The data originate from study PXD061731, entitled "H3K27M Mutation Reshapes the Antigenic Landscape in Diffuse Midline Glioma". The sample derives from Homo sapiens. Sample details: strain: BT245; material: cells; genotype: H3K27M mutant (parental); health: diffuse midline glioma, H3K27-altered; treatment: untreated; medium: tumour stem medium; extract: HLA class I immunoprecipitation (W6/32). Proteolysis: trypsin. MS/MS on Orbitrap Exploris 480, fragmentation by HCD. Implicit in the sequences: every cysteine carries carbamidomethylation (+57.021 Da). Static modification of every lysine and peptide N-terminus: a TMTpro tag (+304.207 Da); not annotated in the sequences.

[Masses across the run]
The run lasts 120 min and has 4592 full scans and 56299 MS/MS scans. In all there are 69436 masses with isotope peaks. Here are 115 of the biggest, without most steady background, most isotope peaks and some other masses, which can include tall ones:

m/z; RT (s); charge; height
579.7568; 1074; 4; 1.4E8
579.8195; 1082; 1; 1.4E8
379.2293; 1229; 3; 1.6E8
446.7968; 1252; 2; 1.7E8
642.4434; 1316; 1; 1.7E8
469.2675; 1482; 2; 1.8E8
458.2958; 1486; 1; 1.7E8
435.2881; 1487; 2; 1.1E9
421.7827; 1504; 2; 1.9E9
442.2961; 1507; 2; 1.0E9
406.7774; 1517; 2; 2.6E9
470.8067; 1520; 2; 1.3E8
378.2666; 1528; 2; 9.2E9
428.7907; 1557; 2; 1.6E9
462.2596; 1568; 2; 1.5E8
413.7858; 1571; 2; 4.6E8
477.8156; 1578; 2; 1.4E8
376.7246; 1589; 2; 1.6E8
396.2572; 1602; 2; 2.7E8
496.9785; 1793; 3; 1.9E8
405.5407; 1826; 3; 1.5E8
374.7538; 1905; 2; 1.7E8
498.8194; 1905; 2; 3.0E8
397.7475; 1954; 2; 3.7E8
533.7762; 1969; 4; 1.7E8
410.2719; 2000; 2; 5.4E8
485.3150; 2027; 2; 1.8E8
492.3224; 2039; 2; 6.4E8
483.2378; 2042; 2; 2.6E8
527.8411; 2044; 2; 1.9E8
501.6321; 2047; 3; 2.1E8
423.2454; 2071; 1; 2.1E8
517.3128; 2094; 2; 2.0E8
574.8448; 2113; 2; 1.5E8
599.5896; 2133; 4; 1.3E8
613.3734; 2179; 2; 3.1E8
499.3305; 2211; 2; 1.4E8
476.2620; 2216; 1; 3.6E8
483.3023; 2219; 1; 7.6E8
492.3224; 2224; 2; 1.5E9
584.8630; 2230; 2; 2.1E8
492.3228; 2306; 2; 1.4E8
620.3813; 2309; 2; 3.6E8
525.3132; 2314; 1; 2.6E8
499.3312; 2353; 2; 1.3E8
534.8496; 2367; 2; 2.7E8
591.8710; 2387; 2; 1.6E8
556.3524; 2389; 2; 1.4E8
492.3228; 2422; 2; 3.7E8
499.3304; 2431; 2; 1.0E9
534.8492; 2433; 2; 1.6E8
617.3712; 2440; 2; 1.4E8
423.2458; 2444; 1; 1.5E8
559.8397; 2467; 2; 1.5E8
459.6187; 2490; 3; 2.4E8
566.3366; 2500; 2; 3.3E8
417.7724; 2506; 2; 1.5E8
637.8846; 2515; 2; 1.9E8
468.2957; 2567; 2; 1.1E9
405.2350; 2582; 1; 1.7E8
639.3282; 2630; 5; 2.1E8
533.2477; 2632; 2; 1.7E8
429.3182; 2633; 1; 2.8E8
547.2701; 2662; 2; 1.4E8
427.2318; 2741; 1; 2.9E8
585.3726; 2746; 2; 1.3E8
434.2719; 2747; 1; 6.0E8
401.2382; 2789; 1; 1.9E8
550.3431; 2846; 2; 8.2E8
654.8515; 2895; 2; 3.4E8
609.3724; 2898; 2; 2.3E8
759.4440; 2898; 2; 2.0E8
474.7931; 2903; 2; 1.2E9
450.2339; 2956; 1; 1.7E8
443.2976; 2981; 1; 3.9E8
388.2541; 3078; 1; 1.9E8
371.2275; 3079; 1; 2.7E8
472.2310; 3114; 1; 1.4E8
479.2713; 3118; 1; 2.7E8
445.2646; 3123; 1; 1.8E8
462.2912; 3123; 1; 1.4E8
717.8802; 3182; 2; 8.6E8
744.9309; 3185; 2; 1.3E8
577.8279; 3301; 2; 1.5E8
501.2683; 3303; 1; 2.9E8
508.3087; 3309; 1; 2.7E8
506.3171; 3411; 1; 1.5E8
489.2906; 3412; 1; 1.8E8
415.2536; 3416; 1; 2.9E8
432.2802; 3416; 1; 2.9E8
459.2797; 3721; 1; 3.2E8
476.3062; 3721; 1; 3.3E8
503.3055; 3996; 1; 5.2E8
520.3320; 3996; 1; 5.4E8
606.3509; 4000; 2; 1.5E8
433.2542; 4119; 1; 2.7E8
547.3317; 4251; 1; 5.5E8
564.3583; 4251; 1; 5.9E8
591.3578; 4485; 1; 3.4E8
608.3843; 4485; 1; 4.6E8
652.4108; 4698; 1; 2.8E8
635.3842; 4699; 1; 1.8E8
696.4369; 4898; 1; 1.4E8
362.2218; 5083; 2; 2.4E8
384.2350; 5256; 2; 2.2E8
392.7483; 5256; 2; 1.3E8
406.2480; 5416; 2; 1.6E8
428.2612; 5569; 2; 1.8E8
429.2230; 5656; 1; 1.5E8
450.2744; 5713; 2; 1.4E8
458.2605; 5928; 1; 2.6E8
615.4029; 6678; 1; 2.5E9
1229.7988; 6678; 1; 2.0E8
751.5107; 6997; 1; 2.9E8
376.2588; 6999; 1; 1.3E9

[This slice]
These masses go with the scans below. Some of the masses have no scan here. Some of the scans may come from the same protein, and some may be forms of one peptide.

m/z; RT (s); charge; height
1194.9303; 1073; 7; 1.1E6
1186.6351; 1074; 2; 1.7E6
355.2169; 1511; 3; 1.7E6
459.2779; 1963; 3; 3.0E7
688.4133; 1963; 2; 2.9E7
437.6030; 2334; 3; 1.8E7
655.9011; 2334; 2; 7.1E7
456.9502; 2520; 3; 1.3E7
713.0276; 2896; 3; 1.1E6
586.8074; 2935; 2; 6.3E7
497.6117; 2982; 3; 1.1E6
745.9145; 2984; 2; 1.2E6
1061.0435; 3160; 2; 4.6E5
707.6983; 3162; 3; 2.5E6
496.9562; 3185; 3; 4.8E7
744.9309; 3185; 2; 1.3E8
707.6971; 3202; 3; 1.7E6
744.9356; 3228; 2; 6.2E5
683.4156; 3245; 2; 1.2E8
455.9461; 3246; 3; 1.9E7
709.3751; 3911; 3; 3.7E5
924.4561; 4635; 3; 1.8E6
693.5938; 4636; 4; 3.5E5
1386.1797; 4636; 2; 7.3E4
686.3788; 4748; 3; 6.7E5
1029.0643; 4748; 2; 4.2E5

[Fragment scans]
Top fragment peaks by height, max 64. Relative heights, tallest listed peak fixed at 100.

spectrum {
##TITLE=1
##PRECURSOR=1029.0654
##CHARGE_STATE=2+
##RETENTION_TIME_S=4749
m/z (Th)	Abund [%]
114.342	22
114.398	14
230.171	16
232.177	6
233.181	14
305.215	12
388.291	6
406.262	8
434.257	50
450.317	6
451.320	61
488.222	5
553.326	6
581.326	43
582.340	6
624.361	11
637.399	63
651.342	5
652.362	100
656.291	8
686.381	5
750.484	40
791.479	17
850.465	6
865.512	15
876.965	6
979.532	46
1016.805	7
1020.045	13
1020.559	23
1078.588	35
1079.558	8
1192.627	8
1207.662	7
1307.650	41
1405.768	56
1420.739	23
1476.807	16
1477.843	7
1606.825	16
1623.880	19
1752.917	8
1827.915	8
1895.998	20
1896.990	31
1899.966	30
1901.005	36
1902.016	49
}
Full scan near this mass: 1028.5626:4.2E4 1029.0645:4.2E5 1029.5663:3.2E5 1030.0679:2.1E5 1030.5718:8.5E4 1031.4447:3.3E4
First choice: EFAPTEVNDIWK
ID confidence: secure, 99%
Assignments: 451.320 [y1], 637.399 [y2], 750.484 [y3], 865.512 [y4], 1207.662 [y7], 1405.768 [y9], 1476.807 [y10], 1623.880 [y11], 434.257 [b1], 581.326 [b2], 652.362 [b3], 850.465 [b5], 1078.588 [b7], 1192.627 [b8], 1307.650 [b9], 1420.739 [b10], 1606.825 [b11], 406.262 [a1], 553.326 [a2], 624.361 [a3], 1020.045 [p-H2O^2], 1020.559 [p-NH3^2], 656.291 [int(PTEVND)], 305.215 [intact tag]

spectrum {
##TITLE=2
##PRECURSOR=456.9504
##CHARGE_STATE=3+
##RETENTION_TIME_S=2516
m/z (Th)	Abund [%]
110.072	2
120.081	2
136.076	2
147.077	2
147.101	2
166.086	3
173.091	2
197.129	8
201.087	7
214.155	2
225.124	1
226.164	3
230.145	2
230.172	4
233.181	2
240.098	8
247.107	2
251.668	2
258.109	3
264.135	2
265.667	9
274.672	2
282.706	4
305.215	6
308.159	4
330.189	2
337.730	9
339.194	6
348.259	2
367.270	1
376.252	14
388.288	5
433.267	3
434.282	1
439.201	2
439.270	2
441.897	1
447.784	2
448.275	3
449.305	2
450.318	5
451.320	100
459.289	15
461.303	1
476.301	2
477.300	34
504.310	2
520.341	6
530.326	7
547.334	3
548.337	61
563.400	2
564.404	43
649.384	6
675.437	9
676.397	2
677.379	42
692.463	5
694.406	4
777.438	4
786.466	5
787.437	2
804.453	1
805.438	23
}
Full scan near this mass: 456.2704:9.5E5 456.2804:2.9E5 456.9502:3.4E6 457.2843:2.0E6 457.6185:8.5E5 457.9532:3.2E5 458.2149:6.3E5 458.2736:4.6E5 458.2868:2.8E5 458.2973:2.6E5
First choice: GNESLLK
ID confidence: outside chance, 30%
Runners-up: AVSDQLK, outside chance, 20%
Different peptides fit this precursor.
Assignments under the best match: 451.320 [y1], 226.164 [y1^2], 564.404 [y2], 282.706 [y2^2], 504.310 [y6^2], 805.438 [b5], 777.438 [a5], 305.215 [intact tag]

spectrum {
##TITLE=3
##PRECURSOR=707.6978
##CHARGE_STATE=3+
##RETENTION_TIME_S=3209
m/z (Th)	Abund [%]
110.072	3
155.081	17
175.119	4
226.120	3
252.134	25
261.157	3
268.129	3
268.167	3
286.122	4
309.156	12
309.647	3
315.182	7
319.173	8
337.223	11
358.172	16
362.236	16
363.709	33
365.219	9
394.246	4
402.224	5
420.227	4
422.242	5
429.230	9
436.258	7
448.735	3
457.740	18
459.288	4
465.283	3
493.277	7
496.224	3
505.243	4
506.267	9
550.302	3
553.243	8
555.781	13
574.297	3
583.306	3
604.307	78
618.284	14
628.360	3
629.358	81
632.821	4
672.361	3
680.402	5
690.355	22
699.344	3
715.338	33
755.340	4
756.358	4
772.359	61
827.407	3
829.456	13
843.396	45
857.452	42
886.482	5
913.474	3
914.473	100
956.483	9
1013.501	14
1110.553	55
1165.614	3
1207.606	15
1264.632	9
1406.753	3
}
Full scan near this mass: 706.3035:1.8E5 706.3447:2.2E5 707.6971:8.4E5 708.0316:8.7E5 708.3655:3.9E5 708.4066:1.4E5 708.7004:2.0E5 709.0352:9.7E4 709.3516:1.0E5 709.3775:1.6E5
First choice: GPP(+15.99)GPMGPPGLAGPP(+15.99)GESGR
ID confidence: favoured, 75%
Assignments: 175.119 [y1], 319.173 [y3], 618.284 [y6], 309.647 [y6^2], 715.338 [y7], 358.172 [y7^2], 772.359 [y8], 843.396 [y9], 956.483 [y10], 1013.501 [y11], 1110.553 [y12], 555.781 [y12^2], 1207.606 [y13], 604.307 [y13^2], 1264.632 [y14], 632.821 [y14^2], 362.236 [b1], 459.288 [b2], 629.358 [b4], 857.452 [b6], 914.473 [b7], 1406.753 [b13], 829.456 [a6], 886.482 [a7], 155.081 [int(GP)], 226.120 [int(AGP)], 252.134 [int(GPP)], 268.129 [int(PP(+15.99)G)], 268.167 [int(PGL)], 286.122 [int(GPM)], 309.156 [int(GPPG)], 365.219 [int(PPGL)], 436.258 [int(PPGLA)], 493.277 [int(PPGLAG)], 496.224 [int(PP(+15.99)GPM)], 553.243 [int(PP(+15.99)GPMG)]

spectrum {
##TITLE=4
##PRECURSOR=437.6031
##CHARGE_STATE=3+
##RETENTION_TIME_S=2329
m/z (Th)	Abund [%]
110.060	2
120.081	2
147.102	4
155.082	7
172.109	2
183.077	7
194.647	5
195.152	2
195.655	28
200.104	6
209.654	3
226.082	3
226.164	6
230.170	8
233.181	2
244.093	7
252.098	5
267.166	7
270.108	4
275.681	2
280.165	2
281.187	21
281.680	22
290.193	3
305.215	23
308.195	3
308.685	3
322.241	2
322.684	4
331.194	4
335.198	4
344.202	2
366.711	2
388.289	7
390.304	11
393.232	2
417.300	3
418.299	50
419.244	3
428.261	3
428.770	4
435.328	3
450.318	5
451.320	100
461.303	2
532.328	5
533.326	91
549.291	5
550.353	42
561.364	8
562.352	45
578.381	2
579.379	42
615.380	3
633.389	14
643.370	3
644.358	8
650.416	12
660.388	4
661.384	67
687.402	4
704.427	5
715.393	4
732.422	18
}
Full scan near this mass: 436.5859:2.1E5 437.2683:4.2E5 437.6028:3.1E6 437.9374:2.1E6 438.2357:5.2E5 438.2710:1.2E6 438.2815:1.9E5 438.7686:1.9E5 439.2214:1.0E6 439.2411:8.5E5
First choice: LGGQAEK
ID confidence: secure, 99%
Assignments: 451.320 [y1], 226.164 [y1^2], 418.299 [b1], 562.352 [y2-H2O], 281.680 [y2-H2O^2], 633.389 [y3-H2O], 643.370 [b4-NH3], 390.304 [a1], 305.215 [intact tag]

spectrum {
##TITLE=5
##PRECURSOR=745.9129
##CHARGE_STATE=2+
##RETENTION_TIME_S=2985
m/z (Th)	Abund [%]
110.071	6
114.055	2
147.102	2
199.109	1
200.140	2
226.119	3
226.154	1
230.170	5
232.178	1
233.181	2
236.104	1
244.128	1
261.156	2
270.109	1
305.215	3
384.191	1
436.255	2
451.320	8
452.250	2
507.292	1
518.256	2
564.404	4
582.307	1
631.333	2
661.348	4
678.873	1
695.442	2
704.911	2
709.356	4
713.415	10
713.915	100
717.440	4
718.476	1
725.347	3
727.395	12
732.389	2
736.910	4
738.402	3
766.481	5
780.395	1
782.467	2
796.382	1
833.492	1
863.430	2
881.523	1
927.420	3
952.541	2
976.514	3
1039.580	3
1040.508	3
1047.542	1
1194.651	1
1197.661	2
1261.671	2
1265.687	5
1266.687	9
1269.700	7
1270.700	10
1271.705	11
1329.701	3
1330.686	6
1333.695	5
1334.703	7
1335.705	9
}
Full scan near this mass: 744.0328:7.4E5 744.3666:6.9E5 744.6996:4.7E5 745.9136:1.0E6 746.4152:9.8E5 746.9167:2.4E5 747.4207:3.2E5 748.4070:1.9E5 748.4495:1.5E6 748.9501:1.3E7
First choice: M(+15.99)SADAMLK
ID confidence: probable, 90%
Assignments: 451.320 [y1], 564.404 [y2], 695.442 [y3], 766.481 [y4], 952.541 [y6], 1039.580 [y7], 452.250 [b1], 725.347 [b4], 796.382 [b5], 927.420 [b6], 1040.508 [b7], 661.348 [b4-CH4SO], 732.389 [b5-CH4SO], 863.430 [b6-CH4SO], 976.514 [b7-CH4SO], 713.915 [p-CH4SO^2], 736.910 [p-H2O^2], 305.215 [intact tag]

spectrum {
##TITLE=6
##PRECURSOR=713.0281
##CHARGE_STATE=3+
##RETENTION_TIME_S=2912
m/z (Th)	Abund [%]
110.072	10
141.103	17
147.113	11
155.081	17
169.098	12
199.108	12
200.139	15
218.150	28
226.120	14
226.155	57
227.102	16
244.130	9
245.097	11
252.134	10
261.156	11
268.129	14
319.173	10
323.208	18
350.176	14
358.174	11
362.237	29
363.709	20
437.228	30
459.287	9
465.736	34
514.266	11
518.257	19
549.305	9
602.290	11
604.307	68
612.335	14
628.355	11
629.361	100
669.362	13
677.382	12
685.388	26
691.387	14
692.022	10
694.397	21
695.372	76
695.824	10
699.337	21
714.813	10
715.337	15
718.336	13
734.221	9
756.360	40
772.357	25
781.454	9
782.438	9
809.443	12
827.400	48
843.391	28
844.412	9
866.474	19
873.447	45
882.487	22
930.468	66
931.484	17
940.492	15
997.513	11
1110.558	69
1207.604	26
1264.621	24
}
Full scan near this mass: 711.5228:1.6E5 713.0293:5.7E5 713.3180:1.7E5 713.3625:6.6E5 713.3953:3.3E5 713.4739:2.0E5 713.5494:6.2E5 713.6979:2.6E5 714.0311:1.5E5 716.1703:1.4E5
First choice: GPP(+15.99)GPM(+15.99)GPP(+15.99)GLAGPPGESGR
ID confidence: uncertain, 55%
Runners-up: GPP(+15.99)GP(+15.99)MGPP(+15.99)GLAGPPGESGR, outside chance, 15%
The fragments leave the site open.
Assignments under the best match: 319.173 [y3], 602.290 [y6], 699.337 [y7], 350.176 [y7^2], 756.360 [y8], 827.400 [y9], 940.492 [y10], 997.513 [y11], 1110.558 [y12], 1207.604 [y13], 604.307 [y13^2], 1264.621 [y14], 362.237 [b1], 459.287 [b2], 629.361 [b4], 873.447 [b6], 930.468 [b7], 809.443 [b6-CH4SO], 866.474 [b7-CH4SO], 155.081 [int(GP)], 226.120 [int(AGP)], 245.097 [int(PM(+15.99))], 252.134 [int(GPP)], 268.129 [int(PP(+15.99)G)], 931.484 [b7 M+1]

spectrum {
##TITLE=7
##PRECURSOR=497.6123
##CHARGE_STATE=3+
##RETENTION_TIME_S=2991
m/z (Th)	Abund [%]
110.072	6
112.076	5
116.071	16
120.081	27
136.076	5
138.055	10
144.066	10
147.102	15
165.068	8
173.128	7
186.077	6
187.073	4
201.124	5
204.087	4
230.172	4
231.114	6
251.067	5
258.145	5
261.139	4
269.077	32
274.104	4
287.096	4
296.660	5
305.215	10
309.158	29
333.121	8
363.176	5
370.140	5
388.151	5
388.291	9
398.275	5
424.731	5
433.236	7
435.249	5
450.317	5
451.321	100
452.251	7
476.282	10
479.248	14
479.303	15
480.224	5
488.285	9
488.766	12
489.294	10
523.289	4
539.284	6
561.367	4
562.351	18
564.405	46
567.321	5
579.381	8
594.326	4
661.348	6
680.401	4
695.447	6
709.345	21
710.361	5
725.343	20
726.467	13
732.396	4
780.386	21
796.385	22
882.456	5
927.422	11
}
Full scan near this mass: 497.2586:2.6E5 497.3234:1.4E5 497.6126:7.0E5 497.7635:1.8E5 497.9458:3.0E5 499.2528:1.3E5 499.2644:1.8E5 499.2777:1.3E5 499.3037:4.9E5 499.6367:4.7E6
Same neutral mass as scan 5, at another charge and at about the same time. Recurring here: that scan's b1, b4, b5, b6, y1, y2 and y3.
First choice: M(+15.99)SADAMLK
ID confidence: secure, 98%
Assignments: 451.321 [y1], 564.405 [y2], 695.447 [y3], 452.251 [b1], 539.284 [b2], 725.343 [b4], 796.385 [b5], 927.422 [b6], 661.348 [b4-CH4SO], 732.396 [b5-CH4SO], 476.282 [p-CH4SO^3], 274.104 [int(SAD)], 305.215 [intact tag]

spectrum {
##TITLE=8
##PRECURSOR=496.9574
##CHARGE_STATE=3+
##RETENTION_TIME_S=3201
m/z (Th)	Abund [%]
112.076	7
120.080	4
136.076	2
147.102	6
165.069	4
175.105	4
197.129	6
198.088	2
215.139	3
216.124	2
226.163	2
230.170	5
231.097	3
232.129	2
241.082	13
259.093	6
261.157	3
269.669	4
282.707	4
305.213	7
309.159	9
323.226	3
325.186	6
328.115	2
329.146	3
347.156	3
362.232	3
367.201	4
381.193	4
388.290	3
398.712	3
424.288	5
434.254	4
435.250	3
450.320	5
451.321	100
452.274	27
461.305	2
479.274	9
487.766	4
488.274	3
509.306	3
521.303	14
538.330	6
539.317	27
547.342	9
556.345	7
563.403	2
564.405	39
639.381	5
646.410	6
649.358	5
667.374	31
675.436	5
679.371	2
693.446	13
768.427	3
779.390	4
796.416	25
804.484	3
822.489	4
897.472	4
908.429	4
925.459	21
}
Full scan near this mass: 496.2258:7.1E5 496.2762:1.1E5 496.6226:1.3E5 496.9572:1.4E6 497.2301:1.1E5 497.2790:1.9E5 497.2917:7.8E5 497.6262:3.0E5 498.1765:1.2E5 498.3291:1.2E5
First choice: FSQEEIK
ID confidence: probable, 95%
Assignments: 451.321 [y1], 226.163 [y1^2], 564.405 [y2], 282.707 [y2^2], 693.446 [y3], 822.489 [y4], 539.317 [b2], 667.374 [b3], 796.416 [b4], 925.459 [b5], 675.436 [y3-H2O], 804.484 [y4-H2O], 521.303 [b2-H2O], 649.358 [b3-H2O], 779.390 [b4-NH3], 908.429 [b5-NH3], 424.288 [a1], 639.381 [a3], 768.427 [a4], 897.472 [a5], 231.097 [int(EE-CO)], 241.082 [int(EE-H2O)], 259.093 [int(EE)], 120.080 [F immonium], 305.213 [intact tag]

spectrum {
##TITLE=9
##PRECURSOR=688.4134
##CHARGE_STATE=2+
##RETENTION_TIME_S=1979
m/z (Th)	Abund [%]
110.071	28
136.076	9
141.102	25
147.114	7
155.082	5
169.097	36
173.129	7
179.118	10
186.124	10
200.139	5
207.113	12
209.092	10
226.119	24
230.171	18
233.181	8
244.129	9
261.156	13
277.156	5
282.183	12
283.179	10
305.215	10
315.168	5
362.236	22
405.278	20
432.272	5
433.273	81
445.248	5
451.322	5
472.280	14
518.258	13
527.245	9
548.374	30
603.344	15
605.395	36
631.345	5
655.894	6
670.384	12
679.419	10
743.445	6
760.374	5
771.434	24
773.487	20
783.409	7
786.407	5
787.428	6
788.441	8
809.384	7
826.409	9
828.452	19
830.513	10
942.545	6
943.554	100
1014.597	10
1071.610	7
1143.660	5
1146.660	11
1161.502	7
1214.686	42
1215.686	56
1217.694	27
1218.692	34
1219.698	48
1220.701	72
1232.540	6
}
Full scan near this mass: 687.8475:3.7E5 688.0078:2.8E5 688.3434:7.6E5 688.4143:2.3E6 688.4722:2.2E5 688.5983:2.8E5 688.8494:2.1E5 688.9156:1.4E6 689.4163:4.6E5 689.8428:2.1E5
First choice: GSPGPAGPK
ID confidence: secure, 99%
Assignments: 451.322 [y1], 548.374 [y2], 605.395 [y3], 773.487 [y5], 830.513 [y6], 1014.597 [y8], 362.236 [b1], 603.344 [b4], 771.434 [b6], 828.452 [b7], 743.445 [a6], 305.215 [intact tag]

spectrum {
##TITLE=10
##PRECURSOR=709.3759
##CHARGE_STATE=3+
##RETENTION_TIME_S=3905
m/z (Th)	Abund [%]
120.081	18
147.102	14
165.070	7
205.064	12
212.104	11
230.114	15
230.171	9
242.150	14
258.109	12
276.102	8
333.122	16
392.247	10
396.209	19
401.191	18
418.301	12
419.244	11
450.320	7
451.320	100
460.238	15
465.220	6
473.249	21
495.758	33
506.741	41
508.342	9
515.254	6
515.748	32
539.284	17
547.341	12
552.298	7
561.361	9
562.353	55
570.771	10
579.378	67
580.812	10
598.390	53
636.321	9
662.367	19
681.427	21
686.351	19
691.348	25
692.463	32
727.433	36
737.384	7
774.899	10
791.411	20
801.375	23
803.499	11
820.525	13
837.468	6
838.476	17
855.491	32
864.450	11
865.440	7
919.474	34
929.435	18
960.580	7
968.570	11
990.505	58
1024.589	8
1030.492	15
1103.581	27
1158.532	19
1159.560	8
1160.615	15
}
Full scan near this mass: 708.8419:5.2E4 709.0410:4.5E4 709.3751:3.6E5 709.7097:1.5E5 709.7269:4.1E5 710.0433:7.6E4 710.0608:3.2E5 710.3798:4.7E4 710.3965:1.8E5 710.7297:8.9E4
First choice: SM(+15.99)FDQTQIQEFK
ID confidence: secure, 99%
Assignments: 451.320 [y1], 598.390 [y2], 727.433 [y3], 855.491 [y4], 968.570 [y5], 392.247 [b1], 539.284 [b2], 686.351 [b3], 801.375 [b4], 929.435 [b5], 1030.492 [b6], 1158.532 [b7], 837.468 [y4-H2O], 419.244 [y4-H2O^2], 737.384 [b4-CH4SO], 865.440 [b5-CH4SO], 120.081 [F immonium]

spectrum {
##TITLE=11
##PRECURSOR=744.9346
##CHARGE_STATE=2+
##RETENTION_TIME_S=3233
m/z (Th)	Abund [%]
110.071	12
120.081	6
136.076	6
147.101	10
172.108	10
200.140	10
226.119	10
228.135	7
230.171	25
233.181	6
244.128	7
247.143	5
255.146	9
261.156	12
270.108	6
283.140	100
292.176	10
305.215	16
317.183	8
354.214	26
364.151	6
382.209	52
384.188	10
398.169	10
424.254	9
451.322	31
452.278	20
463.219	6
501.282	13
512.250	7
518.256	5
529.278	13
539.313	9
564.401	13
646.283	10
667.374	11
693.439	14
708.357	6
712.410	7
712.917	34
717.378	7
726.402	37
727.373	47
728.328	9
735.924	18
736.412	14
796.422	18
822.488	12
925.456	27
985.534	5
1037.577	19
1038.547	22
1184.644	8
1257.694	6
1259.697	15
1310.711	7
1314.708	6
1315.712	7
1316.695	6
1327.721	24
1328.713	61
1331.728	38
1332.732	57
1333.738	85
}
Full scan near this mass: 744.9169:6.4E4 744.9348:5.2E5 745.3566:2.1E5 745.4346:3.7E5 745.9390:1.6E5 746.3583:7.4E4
The same neutral mass as scan 8, in a different charge state. The peaks in common include scan 8's b2, b3, b4, b5, y1, y2, y3 and y4.
First choice: FSQEEIK
ID confidence: probable, 95%
Assignments: 451.322 [y1], 564.401 [y2], 693.439 [y3], 822.488 [y4], 1037.577 [y6], 452.278 [b1], 539.313 [b2], 667.374 [b3], 796.422 [b4], 925.456 [b5], 1038.547 [b6], 735.924 [p-H2O^2], 736.412 [p-NH3^2], 120.081 [F immonium], 305.215 [intact tag]

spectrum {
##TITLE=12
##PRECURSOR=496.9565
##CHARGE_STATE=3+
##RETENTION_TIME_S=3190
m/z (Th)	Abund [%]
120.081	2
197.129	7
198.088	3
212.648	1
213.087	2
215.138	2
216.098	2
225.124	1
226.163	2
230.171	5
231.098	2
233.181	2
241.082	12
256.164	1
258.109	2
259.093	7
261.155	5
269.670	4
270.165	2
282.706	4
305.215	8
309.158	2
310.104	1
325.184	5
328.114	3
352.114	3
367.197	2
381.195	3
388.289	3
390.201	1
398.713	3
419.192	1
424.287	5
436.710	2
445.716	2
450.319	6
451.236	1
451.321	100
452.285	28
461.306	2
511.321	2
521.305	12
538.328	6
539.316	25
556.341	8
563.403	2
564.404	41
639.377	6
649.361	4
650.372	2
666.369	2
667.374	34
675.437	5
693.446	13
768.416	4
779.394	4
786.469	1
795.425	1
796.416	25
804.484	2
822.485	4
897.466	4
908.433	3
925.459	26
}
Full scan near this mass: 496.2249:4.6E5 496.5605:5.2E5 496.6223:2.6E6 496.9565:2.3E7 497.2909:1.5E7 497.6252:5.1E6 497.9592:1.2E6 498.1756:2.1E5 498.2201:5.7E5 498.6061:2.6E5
Same precursor as scan 8 and at about the same time. Recurring here: scan 8's b4, b5, y1, y1^2, y2, y2^2, y3 and y4.
First choice: FSQEEIK
ID confidence: probable, 95%
Assignments: 451.321 [y1], 226.163 [y1^2], 564.404 [y2], 282.706 [y2^2], 693.446 [y3], 822.485 [y4], 452.285 [b1], 539.316 [b2], 667.374 [b3], 796.416 [b4], 925.459 [b5], 675.437 [y3-H2O], 804.484 [y4-H2O], 521.305 [b2-H2O], 649.361 [b3-H2O], 779.394 [b4-NH3], 908.433 [b5-NH3], 424.287 [a1], 511.321 [a2], 639.377 [a3], 768.416 [a4], 897.466 [a5], 198.088 [int(SQ-H2O)], 216.098 [int(SQ)], 231.098 [int(EE-CO)], 241.082 [int(EE-H2O)], 258.109 [int(QE)], 259.093 [int(EE)], 120.081 [F immonium], 305.215 [intact tag], 650.372 [b3-H2O M+1]

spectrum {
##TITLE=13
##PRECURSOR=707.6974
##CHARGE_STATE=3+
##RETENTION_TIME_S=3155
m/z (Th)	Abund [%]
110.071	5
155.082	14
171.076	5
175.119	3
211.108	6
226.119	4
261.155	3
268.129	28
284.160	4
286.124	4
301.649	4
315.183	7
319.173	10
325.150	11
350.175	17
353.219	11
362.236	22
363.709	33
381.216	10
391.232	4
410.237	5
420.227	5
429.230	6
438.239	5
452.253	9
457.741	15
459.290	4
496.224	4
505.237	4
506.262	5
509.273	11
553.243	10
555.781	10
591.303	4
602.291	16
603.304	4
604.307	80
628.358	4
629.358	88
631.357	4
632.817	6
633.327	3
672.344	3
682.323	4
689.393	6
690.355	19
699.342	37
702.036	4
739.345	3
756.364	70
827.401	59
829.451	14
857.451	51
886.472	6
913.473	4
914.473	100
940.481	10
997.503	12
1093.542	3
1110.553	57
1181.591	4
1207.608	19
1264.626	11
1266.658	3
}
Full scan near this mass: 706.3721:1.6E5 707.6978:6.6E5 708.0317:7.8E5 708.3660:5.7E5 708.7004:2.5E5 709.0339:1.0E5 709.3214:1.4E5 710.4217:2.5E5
First choice: GPP(+15.99)GPMGPP(+15.99)GLAGPPGESGR
ID confidence: favoured, 70%
Assignments: 175.119 [y1], 319.173 [y3], 505.237 [y5], 602.291 [y6], 301.649 [y6^2], 699.342 [y7], 350.175 [y7^2], 756.364 [y8], 827.401 [y9], 940.481 [y10], 997.503 [y11], 1110.553 [y12], 555.781 [y12^2], 1207.608 [y13], 604.307 [y13^2], 1264.626 [y14], 632.817 [y14^2], 362.236 [b1], 459.290 [b2], 629.358 [b4], 857.451 [b6], 914.473 [b7], 1181.591 [b10], 682.323 [y7-NH3], 829.451 [a6], 886.472 [a7], 155.082 [int(GP)], 171.076 [int(P(+15.99)G)], 211.108 [int(PP(+15.99))], 226.119 [int(AGP)], 268.129 [int(PP(+15.99)G)], 284.160 [int(P(+15.99)GL)], 286.124 [int(GPM)], 325.150 [int(GPP(+15.99)G)], 381.216 [int(PP(+15.99)GL)], 452.253 [int(PP(+15.99)GLA)], 496.224 [int(PP(+15.99)GPM)], 509.273 [int(PP(+15.99)GLAG)], 553.243 [int(PP(+15.99)GPMG)], 603.304 [y6 M+1], 633.327 [y14^2 M+1]

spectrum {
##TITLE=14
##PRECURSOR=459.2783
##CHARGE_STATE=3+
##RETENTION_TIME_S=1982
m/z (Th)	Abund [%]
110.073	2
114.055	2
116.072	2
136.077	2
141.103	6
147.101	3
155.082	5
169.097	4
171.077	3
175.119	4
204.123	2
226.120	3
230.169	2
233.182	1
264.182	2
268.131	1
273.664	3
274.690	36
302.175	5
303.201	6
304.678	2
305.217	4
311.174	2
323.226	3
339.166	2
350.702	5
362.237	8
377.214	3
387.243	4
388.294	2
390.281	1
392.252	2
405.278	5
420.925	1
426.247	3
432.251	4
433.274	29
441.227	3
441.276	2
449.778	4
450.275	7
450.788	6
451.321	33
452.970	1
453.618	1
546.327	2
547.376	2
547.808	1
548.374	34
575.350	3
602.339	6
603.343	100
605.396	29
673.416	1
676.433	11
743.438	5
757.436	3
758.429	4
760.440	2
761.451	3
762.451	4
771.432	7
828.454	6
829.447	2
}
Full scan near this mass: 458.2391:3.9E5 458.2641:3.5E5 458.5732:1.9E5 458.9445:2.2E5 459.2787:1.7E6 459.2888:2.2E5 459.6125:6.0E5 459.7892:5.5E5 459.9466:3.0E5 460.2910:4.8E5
The same neutral mass as scan 9, at another charge and at about the same time. Recurring here: that scan's b1, b4, b6, b7, y1, y2 and y3.
First choice: GSPGPAGPK
ID confidence: secure, 99%
Assignments: 451.321 [y1], 548.374 [y2], 274.690 [y2^2], 605.396 [y3], 303.201 [y3^2], 676.433 [y4], 387.243 [y5^2], 362.237 [b1], 546.327 [b3], 603.343 [b4], 771.432 [b6], 828.454 [b7], 575.350 [a4], 743.438 [a6], 141.103 [int(PA-CO)], 155.082 [int(PG)], 169.097 [int(PA)], 226.120 [int(GPA)], 339.166 [int(SPGP)], 305.217 [intact tag], 829.447 [b7 M+1]

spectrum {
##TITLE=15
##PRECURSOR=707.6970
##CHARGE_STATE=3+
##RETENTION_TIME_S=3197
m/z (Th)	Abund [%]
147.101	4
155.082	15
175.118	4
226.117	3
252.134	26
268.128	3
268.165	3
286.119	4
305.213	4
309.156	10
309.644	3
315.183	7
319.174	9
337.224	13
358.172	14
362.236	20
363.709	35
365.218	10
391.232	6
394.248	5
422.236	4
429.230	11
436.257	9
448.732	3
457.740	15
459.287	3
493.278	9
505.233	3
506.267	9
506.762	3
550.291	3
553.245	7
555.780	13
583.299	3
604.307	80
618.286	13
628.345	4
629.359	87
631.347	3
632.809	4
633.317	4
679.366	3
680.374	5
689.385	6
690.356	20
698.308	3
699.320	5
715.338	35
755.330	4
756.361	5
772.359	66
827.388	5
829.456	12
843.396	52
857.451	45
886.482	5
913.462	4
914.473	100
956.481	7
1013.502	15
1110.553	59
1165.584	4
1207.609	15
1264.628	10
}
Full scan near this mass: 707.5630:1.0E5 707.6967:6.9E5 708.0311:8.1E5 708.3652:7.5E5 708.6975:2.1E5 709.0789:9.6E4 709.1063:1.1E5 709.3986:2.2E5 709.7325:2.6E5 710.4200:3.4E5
First choice: GPP(+15.99)GPMGPPGLAGPP(+15.99)GESGR
ID confidence: favoured, 75%
Assignments: 175.118 [y1], 319.174 [y3], 505.233 [y5], 618.286 [y6], 309.644 [y6^2], 715.338 [y7], 358.172 [y7^2], 772.359 [y8], 843.396 [y9], 956.481 [y10], 1013.502 [y11], 1110.553 [y12], 555.780 [y12^2], 1207.609 [y13], 604.307 [y13^2], 1264.628 [y14], 362.236 [b1], 459.287 [b2], 629.359 [b4], 857.451 [b6], 914.473 [b7], 698.308 [y7-NH3], 755.330 [y8-NH3], 829.456 [a6], 886.482 [a7], 155.082 [int(GP)], 226.117 [int(AGP)], 252.134 [int(GPP)], 268.128 [int(PP(+15.99)G)], 268.165 [int(PGL)], 286.119 [int(GPM)], 309.156 [int(GPPG)], 365.218 [int(PPGL)], 436.257 [int(PPGLA)], 493.278 [int(PPGLAG)], 553.245 [int(PP(+15.99)GPMG)], 305.213 [intact tag]

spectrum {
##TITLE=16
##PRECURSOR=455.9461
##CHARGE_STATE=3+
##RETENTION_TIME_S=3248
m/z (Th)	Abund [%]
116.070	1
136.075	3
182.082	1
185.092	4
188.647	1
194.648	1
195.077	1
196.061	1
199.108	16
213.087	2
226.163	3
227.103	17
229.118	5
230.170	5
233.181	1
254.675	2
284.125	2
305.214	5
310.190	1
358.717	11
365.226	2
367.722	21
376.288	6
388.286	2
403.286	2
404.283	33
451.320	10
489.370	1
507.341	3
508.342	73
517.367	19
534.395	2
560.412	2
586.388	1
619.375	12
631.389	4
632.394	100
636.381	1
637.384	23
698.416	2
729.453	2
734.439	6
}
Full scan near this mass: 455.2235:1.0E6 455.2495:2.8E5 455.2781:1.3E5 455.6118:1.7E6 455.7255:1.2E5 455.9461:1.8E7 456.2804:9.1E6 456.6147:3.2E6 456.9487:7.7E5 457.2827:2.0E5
First choice: VLDPEGK
ID confidence: secure, 99%
Assignments: 451.320 [y1], 226.163 [y1^2], 508.342 [y2], 254.675 [y2^2], 637.384 [y3], 734.439 [y4], 367.722 [y4^2], 404.283 [b1], 517.367 [b2], 632.394 [b3], 729.453 [b4], 619.375 [y3-H2O], 310.190 [y3-H2O^2], 358.717 [y4-H2O^2], 376.288 [a1], 489.370 [a2], 185.092 [int(DP-CO)], 199.108 [int(PE-CO)], 213.087 [int(DP)], 227.103 [int(PE)], 229.118 [int(LD)], 284.125 [int(PEG)], 305.214 [intact tag]

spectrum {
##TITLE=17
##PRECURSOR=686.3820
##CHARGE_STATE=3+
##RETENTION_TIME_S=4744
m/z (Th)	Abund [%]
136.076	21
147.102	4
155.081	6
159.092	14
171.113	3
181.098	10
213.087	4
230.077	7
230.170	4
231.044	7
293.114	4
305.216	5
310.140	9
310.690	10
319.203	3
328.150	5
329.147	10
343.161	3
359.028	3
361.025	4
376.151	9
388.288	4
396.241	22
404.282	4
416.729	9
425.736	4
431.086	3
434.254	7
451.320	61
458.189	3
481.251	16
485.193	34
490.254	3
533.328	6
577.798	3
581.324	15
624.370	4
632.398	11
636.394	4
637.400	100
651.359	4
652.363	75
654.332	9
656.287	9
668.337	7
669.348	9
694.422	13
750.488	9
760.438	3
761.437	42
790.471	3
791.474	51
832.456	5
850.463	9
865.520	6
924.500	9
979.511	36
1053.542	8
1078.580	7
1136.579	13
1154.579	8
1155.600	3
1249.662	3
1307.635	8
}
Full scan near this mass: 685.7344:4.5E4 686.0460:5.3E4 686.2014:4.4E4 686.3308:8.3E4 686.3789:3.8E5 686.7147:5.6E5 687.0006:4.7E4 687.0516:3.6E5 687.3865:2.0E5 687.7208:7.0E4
Same neutral mass as scan 1, at another charge and at about the same time. Recurring here: scan 1's b3, b5, b7, b9, y1, y2, y3 and y4.
First choice: EFAPTEVNDIWK
ID confidence: secure, 99%
Assignments: 451.320 [y1], 637.400 [y2], 319.203 [y2^2], 750.488 [y3], 865.520 [y4], 434.254 [b1], 581.324 [b2], 652.363 [b3], 850.463 [b5], 979.511 [b6], 1078.580 [b7], 1307.635 [b9], 310.690 [y2-NH3^2], 832.456 [b5-H2O], 624.370 [a3], 230.077 [int(ND)], 310.140 [int(PTE-H2O)], 328.150 [int(PTE)], 329.147 [int(VND)], 343.161 [int(EVN)], 458.189 [int(EVND)], 656.287 [int(PTEVND)], 159.092 [W immonium], 305.216 [intact tag]

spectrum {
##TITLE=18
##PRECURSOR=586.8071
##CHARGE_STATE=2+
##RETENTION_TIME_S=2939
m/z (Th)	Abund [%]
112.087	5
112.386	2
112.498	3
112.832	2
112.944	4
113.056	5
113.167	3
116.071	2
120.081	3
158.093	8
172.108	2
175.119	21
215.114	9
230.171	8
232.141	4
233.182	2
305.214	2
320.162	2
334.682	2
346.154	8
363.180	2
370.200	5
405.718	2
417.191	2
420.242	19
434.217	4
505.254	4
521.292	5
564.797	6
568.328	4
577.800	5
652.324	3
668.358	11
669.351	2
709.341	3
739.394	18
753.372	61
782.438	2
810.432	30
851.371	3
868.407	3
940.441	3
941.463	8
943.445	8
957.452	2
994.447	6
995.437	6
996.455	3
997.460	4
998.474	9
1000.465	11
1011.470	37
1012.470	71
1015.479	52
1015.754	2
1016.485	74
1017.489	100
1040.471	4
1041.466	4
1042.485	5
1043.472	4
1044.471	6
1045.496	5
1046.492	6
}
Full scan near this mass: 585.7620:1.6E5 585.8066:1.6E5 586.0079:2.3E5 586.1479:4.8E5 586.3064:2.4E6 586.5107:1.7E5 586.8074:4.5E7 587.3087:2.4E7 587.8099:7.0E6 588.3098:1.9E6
First choice: DTFAAMGR
ID confidence: secure, 99%
Assignments: 175.119 [y1], 232.141 [y2], 363.180 [y3], 434.217 [y4], 505.254 [y5], 652.324 [y6], 753.372 [y7], 420.242 [b1], 521.292 [b2], 668.358 [b3], 739.394 [b4], 810.432 [b5], 158.093 [y1-NH3], 215.114 [y2-NH3], 346.154 [y3-NH3], 417.191 [y4-NH3], 782.438 [a5], 577.800 [p-H2O^2], 320.162 [int(TFA)], 112.087 [R-NH3 immonium], 120.081 [F immonium], 305.214 [intact tag], 669.351 [b3 M+1]

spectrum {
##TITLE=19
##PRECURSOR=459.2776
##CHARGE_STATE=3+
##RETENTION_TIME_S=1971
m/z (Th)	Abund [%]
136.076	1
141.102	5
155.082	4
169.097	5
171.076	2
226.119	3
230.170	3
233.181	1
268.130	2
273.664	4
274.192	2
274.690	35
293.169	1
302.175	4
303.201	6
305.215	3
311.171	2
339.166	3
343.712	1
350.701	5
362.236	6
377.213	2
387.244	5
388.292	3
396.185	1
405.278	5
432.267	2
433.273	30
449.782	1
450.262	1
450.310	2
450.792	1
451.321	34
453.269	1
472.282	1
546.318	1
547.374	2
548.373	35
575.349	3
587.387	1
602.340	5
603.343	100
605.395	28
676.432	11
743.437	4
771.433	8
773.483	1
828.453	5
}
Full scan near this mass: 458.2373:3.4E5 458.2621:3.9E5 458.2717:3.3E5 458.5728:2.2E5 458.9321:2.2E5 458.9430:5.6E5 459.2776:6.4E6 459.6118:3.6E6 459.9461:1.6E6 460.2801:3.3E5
Same neutral mass as scan 9, in a different charge state and at about the same time. The peaks in common include that scan's b1, b4, b6, b7, y1, y2, y3 and y5.
First choice: GSPGPAGPK
ID confidence: secure, 99%
Assignments: 451.321 [y1], 548.373 [y2], 274.690 [y2^2], 605.395 [y3], 303.201 [y3^2], 676.432 [y4], 773.483 [y5], 387.244 [y5^2], 362.236 [b1], 546.318 [b3], 603.343 [b4], 771.433 [b6], 828.453 [b7], 587.387 [y3-H2O], 575.349 [a4], 743.437 [a6], 141.102 [int(PA-CO)], 155.082 [int(PG)], 169.097 [int(PA)], 226.119 [int(GPA)], 339.166 [int(SPGP)], 305.215 [intact tag]

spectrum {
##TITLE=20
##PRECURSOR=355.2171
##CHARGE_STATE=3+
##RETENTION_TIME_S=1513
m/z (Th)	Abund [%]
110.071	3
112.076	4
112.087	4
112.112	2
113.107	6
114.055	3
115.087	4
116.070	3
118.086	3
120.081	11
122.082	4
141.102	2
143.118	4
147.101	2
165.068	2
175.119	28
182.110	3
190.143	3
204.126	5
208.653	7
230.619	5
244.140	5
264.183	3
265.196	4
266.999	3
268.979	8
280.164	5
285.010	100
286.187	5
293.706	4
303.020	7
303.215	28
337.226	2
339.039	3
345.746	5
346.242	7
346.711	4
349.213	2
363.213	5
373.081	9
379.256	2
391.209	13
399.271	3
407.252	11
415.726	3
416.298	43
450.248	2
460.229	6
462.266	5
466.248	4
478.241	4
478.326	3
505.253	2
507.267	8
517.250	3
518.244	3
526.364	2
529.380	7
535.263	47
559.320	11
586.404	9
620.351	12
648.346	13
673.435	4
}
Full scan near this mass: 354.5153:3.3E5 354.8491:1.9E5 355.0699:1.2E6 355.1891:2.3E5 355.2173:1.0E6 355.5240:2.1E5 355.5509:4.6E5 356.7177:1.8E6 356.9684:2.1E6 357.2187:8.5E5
First choice: unknown

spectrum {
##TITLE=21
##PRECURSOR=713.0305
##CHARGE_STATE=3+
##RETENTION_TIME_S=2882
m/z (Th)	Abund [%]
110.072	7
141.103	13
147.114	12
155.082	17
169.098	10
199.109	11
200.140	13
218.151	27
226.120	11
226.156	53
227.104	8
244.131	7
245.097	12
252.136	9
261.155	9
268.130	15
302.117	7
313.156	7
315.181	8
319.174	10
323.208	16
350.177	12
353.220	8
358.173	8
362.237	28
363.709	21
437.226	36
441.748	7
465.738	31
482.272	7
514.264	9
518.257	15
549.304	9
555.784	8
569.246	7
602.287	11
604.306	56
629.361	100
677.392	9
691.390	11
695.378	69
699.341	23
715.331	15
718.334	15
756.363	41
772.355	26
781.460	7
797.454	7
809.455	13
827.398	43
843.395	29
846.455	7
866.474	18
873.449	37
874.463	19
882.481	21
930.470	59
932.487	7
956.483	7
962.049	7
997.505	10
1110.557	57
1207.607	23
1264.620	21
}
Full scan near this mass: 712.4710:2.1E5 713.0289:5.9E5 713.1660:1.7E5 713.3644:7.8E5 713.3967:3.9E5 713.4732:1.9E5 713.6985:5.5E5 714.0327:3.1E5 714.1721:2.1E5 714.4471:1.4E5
First choice: GPP(+15.99)GPM(+15.99)GPP(+15.99)GLAGPPGESGR
ID confidence: uncertain, 55%
Runners-up: GPP(+15.99)GP(+15.99)MGPP(+15.99)GLAGPPGESGR, outside chance, 10%
The fragments leave the site open.
Assignments under the best match: 319.174 [y3], 602.287 [y6], 699.341 [y7], 350.177 [y7^2], 756.363 [y8], 827.398 [y9], 997.505 [y11], 1110.557 [y12], 555.784 [y12^2], 1207.607 [y13], 604.306 [y13^2], 1264.620 [y14], 362.237 [b1], 629.361 [b4], 873.449 [b6], 930.470 [b7], 809.455 [b6-CH4SO], 866.474 [b7-CH4SO], 155.082 [int(GP)], 226.120 [int(AGP)], 245.097 [int(PM(+15.99))], 252.136 [int(GPP)], 268.130 [int(PP(+15.99)G)], 302.117 [int(GPM(+15.99))], 569.246 [int(PP(+15.99)GPM(+15.99)G)], 874.463 [b6 M+1]

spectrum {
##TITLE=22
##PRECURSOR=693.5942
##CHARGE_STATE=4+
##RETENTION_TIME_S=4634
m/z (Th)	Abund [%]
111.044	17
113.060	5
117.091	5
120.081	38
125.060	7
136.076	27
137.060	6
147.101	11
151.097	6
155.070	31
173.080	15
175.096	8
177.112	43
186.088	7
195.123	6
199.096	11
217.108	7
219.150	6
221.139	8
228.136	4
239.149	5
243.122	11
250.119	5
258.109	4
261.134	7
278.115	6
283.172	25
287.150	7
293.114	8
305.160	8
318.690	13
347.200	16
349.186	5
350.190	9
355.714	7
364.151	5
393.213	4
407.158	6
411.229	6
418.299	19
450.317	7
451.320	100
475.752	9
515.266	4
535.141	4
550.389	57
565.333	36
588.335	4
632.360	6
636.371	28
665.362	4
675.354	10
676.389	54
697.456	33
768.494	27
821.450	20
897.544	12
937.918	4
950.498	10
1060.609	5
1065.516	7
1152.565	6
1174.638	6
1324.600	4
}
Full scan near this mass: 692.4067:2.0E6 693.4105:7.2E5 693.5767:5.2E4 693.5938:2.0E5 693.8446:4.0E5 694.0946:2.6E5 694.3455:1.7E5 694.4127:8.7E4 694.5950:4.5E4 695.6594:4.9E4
First choice: LM(+15.99)AGQEDSN(+0.98)GCINYEAFVK
ID confidence: secure, 98%
Assignments: 451.320 [y1], 550.389 [y2], 697.456 [y3], 768.494 [y4], 897.544 [y5], 1060.609 [y6], 1174.638 [y7], 418.299 [b1], 565.333 [b2], 636.371 [b3], 821.450 [b5], 950.498 [b6], 1065.516 [b7], 1152.565 [b8], 1324.600 [b10], 186.088 [int(GQ)], 228.136 [int(IN)], 250.119 [int(NY-CO)], 258.109 [int(QE)], 278.115 [int(NY)], 293.114 [int(YE)], 364.151 [int(YEA)], 407.158 [int(NYE)], 120.081 [F immonium], 136.076 [Y immonium]

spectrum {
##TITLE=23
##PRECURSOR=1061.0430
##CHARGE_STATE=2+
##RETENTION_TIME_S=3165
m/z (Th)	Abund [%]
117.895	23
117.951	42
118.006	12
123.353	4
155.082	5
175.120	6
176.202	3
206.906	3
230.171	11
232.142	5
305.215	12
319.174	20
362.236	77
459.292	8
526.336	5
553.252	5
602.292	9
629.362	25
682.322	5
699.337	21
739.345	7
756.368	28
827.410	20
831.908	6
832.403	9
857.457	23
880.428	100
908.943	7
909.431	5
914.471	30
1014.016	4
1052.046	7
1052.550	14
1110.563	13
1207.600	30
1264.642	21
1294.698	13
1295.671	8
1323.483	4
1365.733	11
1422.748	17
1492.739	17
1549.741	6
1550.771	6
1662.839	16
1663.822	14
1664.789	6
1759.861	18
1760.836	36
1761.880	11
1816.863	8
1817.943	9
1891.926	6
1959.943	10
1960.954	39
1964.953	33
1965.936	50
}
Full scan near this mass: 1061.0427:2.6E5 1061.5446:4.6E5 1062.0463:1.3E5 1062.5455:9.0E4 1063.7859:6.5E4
First choice: GPP(+15.99)GPMGPP(+15.99)GLAGPPGESGR
ID confidence: favoured, 75%
Assignments: 175.120 [y1], 232.142 [y2], 319.174 [y3], 602.292 [y6], 699.337 [y7], 756.368 [y8], 827.410 [y9], 1110.563 [y12], 1207.600 [y13], 1264.642 [y14], 1492.739 [y16], 1549.741 [y17], 1662.839 [y18], 831.908 [y18^2], 1759.861 [y19], 880.428 [y19^2], 362.236 [b1], 459.292 [b2], 629.362 [b4], 857.457 [b6], 914.471 [b7], 1294.698 [b11], 1365.733 [b12], 1422.748 [b13], 682.322 [y7-NH3], 739.345 [y8-NH3], 1052.046 [p-H2O^2], 1052.550 [p-NH3^2], 155.082 [int(GP)], 553.252 [int(PP(+15.99)GPMG)], 305.215 [intact tag], 832.403 [y18^2 M+1], 1663.822 [y18 M+1], 1760.836 [y19 M+1]

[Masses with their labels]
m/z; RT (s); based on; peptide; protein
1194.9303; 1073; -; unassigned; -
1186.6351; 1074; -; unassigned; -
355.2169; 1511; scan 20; unassigned; -
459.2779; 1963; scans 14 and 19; GSPGPAGPK; COL1A1
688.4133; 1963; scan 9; GSPGPAGPK; COL1A1
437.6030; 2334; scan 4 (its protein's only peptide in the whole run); LGGQAEK; PPFIA1 (rests on one peptide)
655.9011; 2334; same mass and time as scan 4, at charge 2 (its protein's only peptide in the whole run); LGGQAEK; PPFIA1 (rests on one peptide)
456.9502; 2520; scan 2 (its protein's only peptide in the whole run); GNESLLK (only a guess); SIX4, if the peptide is right (rests on one peptide)
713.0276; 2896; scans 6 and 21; GPP(+15.99)GPM(+15.99)GPP(+15.99)GLAGPPGESGR (uncertain); COL1A1, if the peptide is right
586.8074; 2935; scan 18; DTFAAMGR; MYL11
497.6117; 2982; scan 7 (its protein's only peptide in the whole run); M(+15.99)SADAMLK; TNNI2 (rests on one peptide)
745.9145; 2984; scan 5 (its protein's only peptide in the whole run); M(+15.99)SADAMLK; TNNI2 (rests on one peptide)
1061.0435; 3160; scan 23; GPP(+15.99)GPMGPP(+15.99)GLAGPPGESGR (uncertain); COL1A1, if the peptide is right
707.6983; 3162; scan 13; GPP(+15.99)GPMGPP(+15.99)GLAGPPGESGR (uncertain); COL1A1, if the peptide is right
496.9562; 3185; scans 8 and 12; FSQEEIK; MYL11 (or a close relative)
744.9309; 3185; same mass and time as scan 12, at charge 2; FSQEEIK; MYL11 (or a close relative)
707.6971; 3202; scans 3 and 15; GPP(+15.99)GPMGPPGLAGPP(+15.99)GESGR (uncertain); COL1A1, if the peptide is right
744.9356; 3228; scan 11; FSQEEIK; MYL11 (or a close relative)
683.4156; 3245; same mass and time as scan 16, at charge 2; VLDPEGK; MYL11
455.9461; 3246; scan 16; VLDPEGK; MYL11
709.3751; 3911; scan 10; SM(+15.99)FDQTQIQEFK; MYL11
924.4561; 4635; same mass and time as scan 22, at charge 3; LM(+15.99)AGQEDSN(+0.98)GCINYEAFVK; MYL3 (or a close relative)
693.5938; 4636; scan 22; LM(+15.99)AGQEDSN(+0.98)GCINYEAFVK; MYL3 (or a close relative)
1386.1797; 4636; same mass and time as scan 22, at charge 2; LM(+15.99)AGQEDSN(+0.98)GCINYEAFVK; MYL3 (or a close relative)
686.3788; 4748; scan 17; EFAPTEVNDIWK; KLHL41
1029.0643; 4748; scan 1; EFAPTEVNDIWK; KLHL41

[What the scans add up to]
- Scans 8, 10, 11, 12, 16 and 18: 4 peptides of Myosin regulatory light chain 11 (MYL11, Q96A32). These scans cover residues 20-31, 52-59, 106-112 and 131-137 of its 169 residues. 1 of the peptides could also come from a close relative.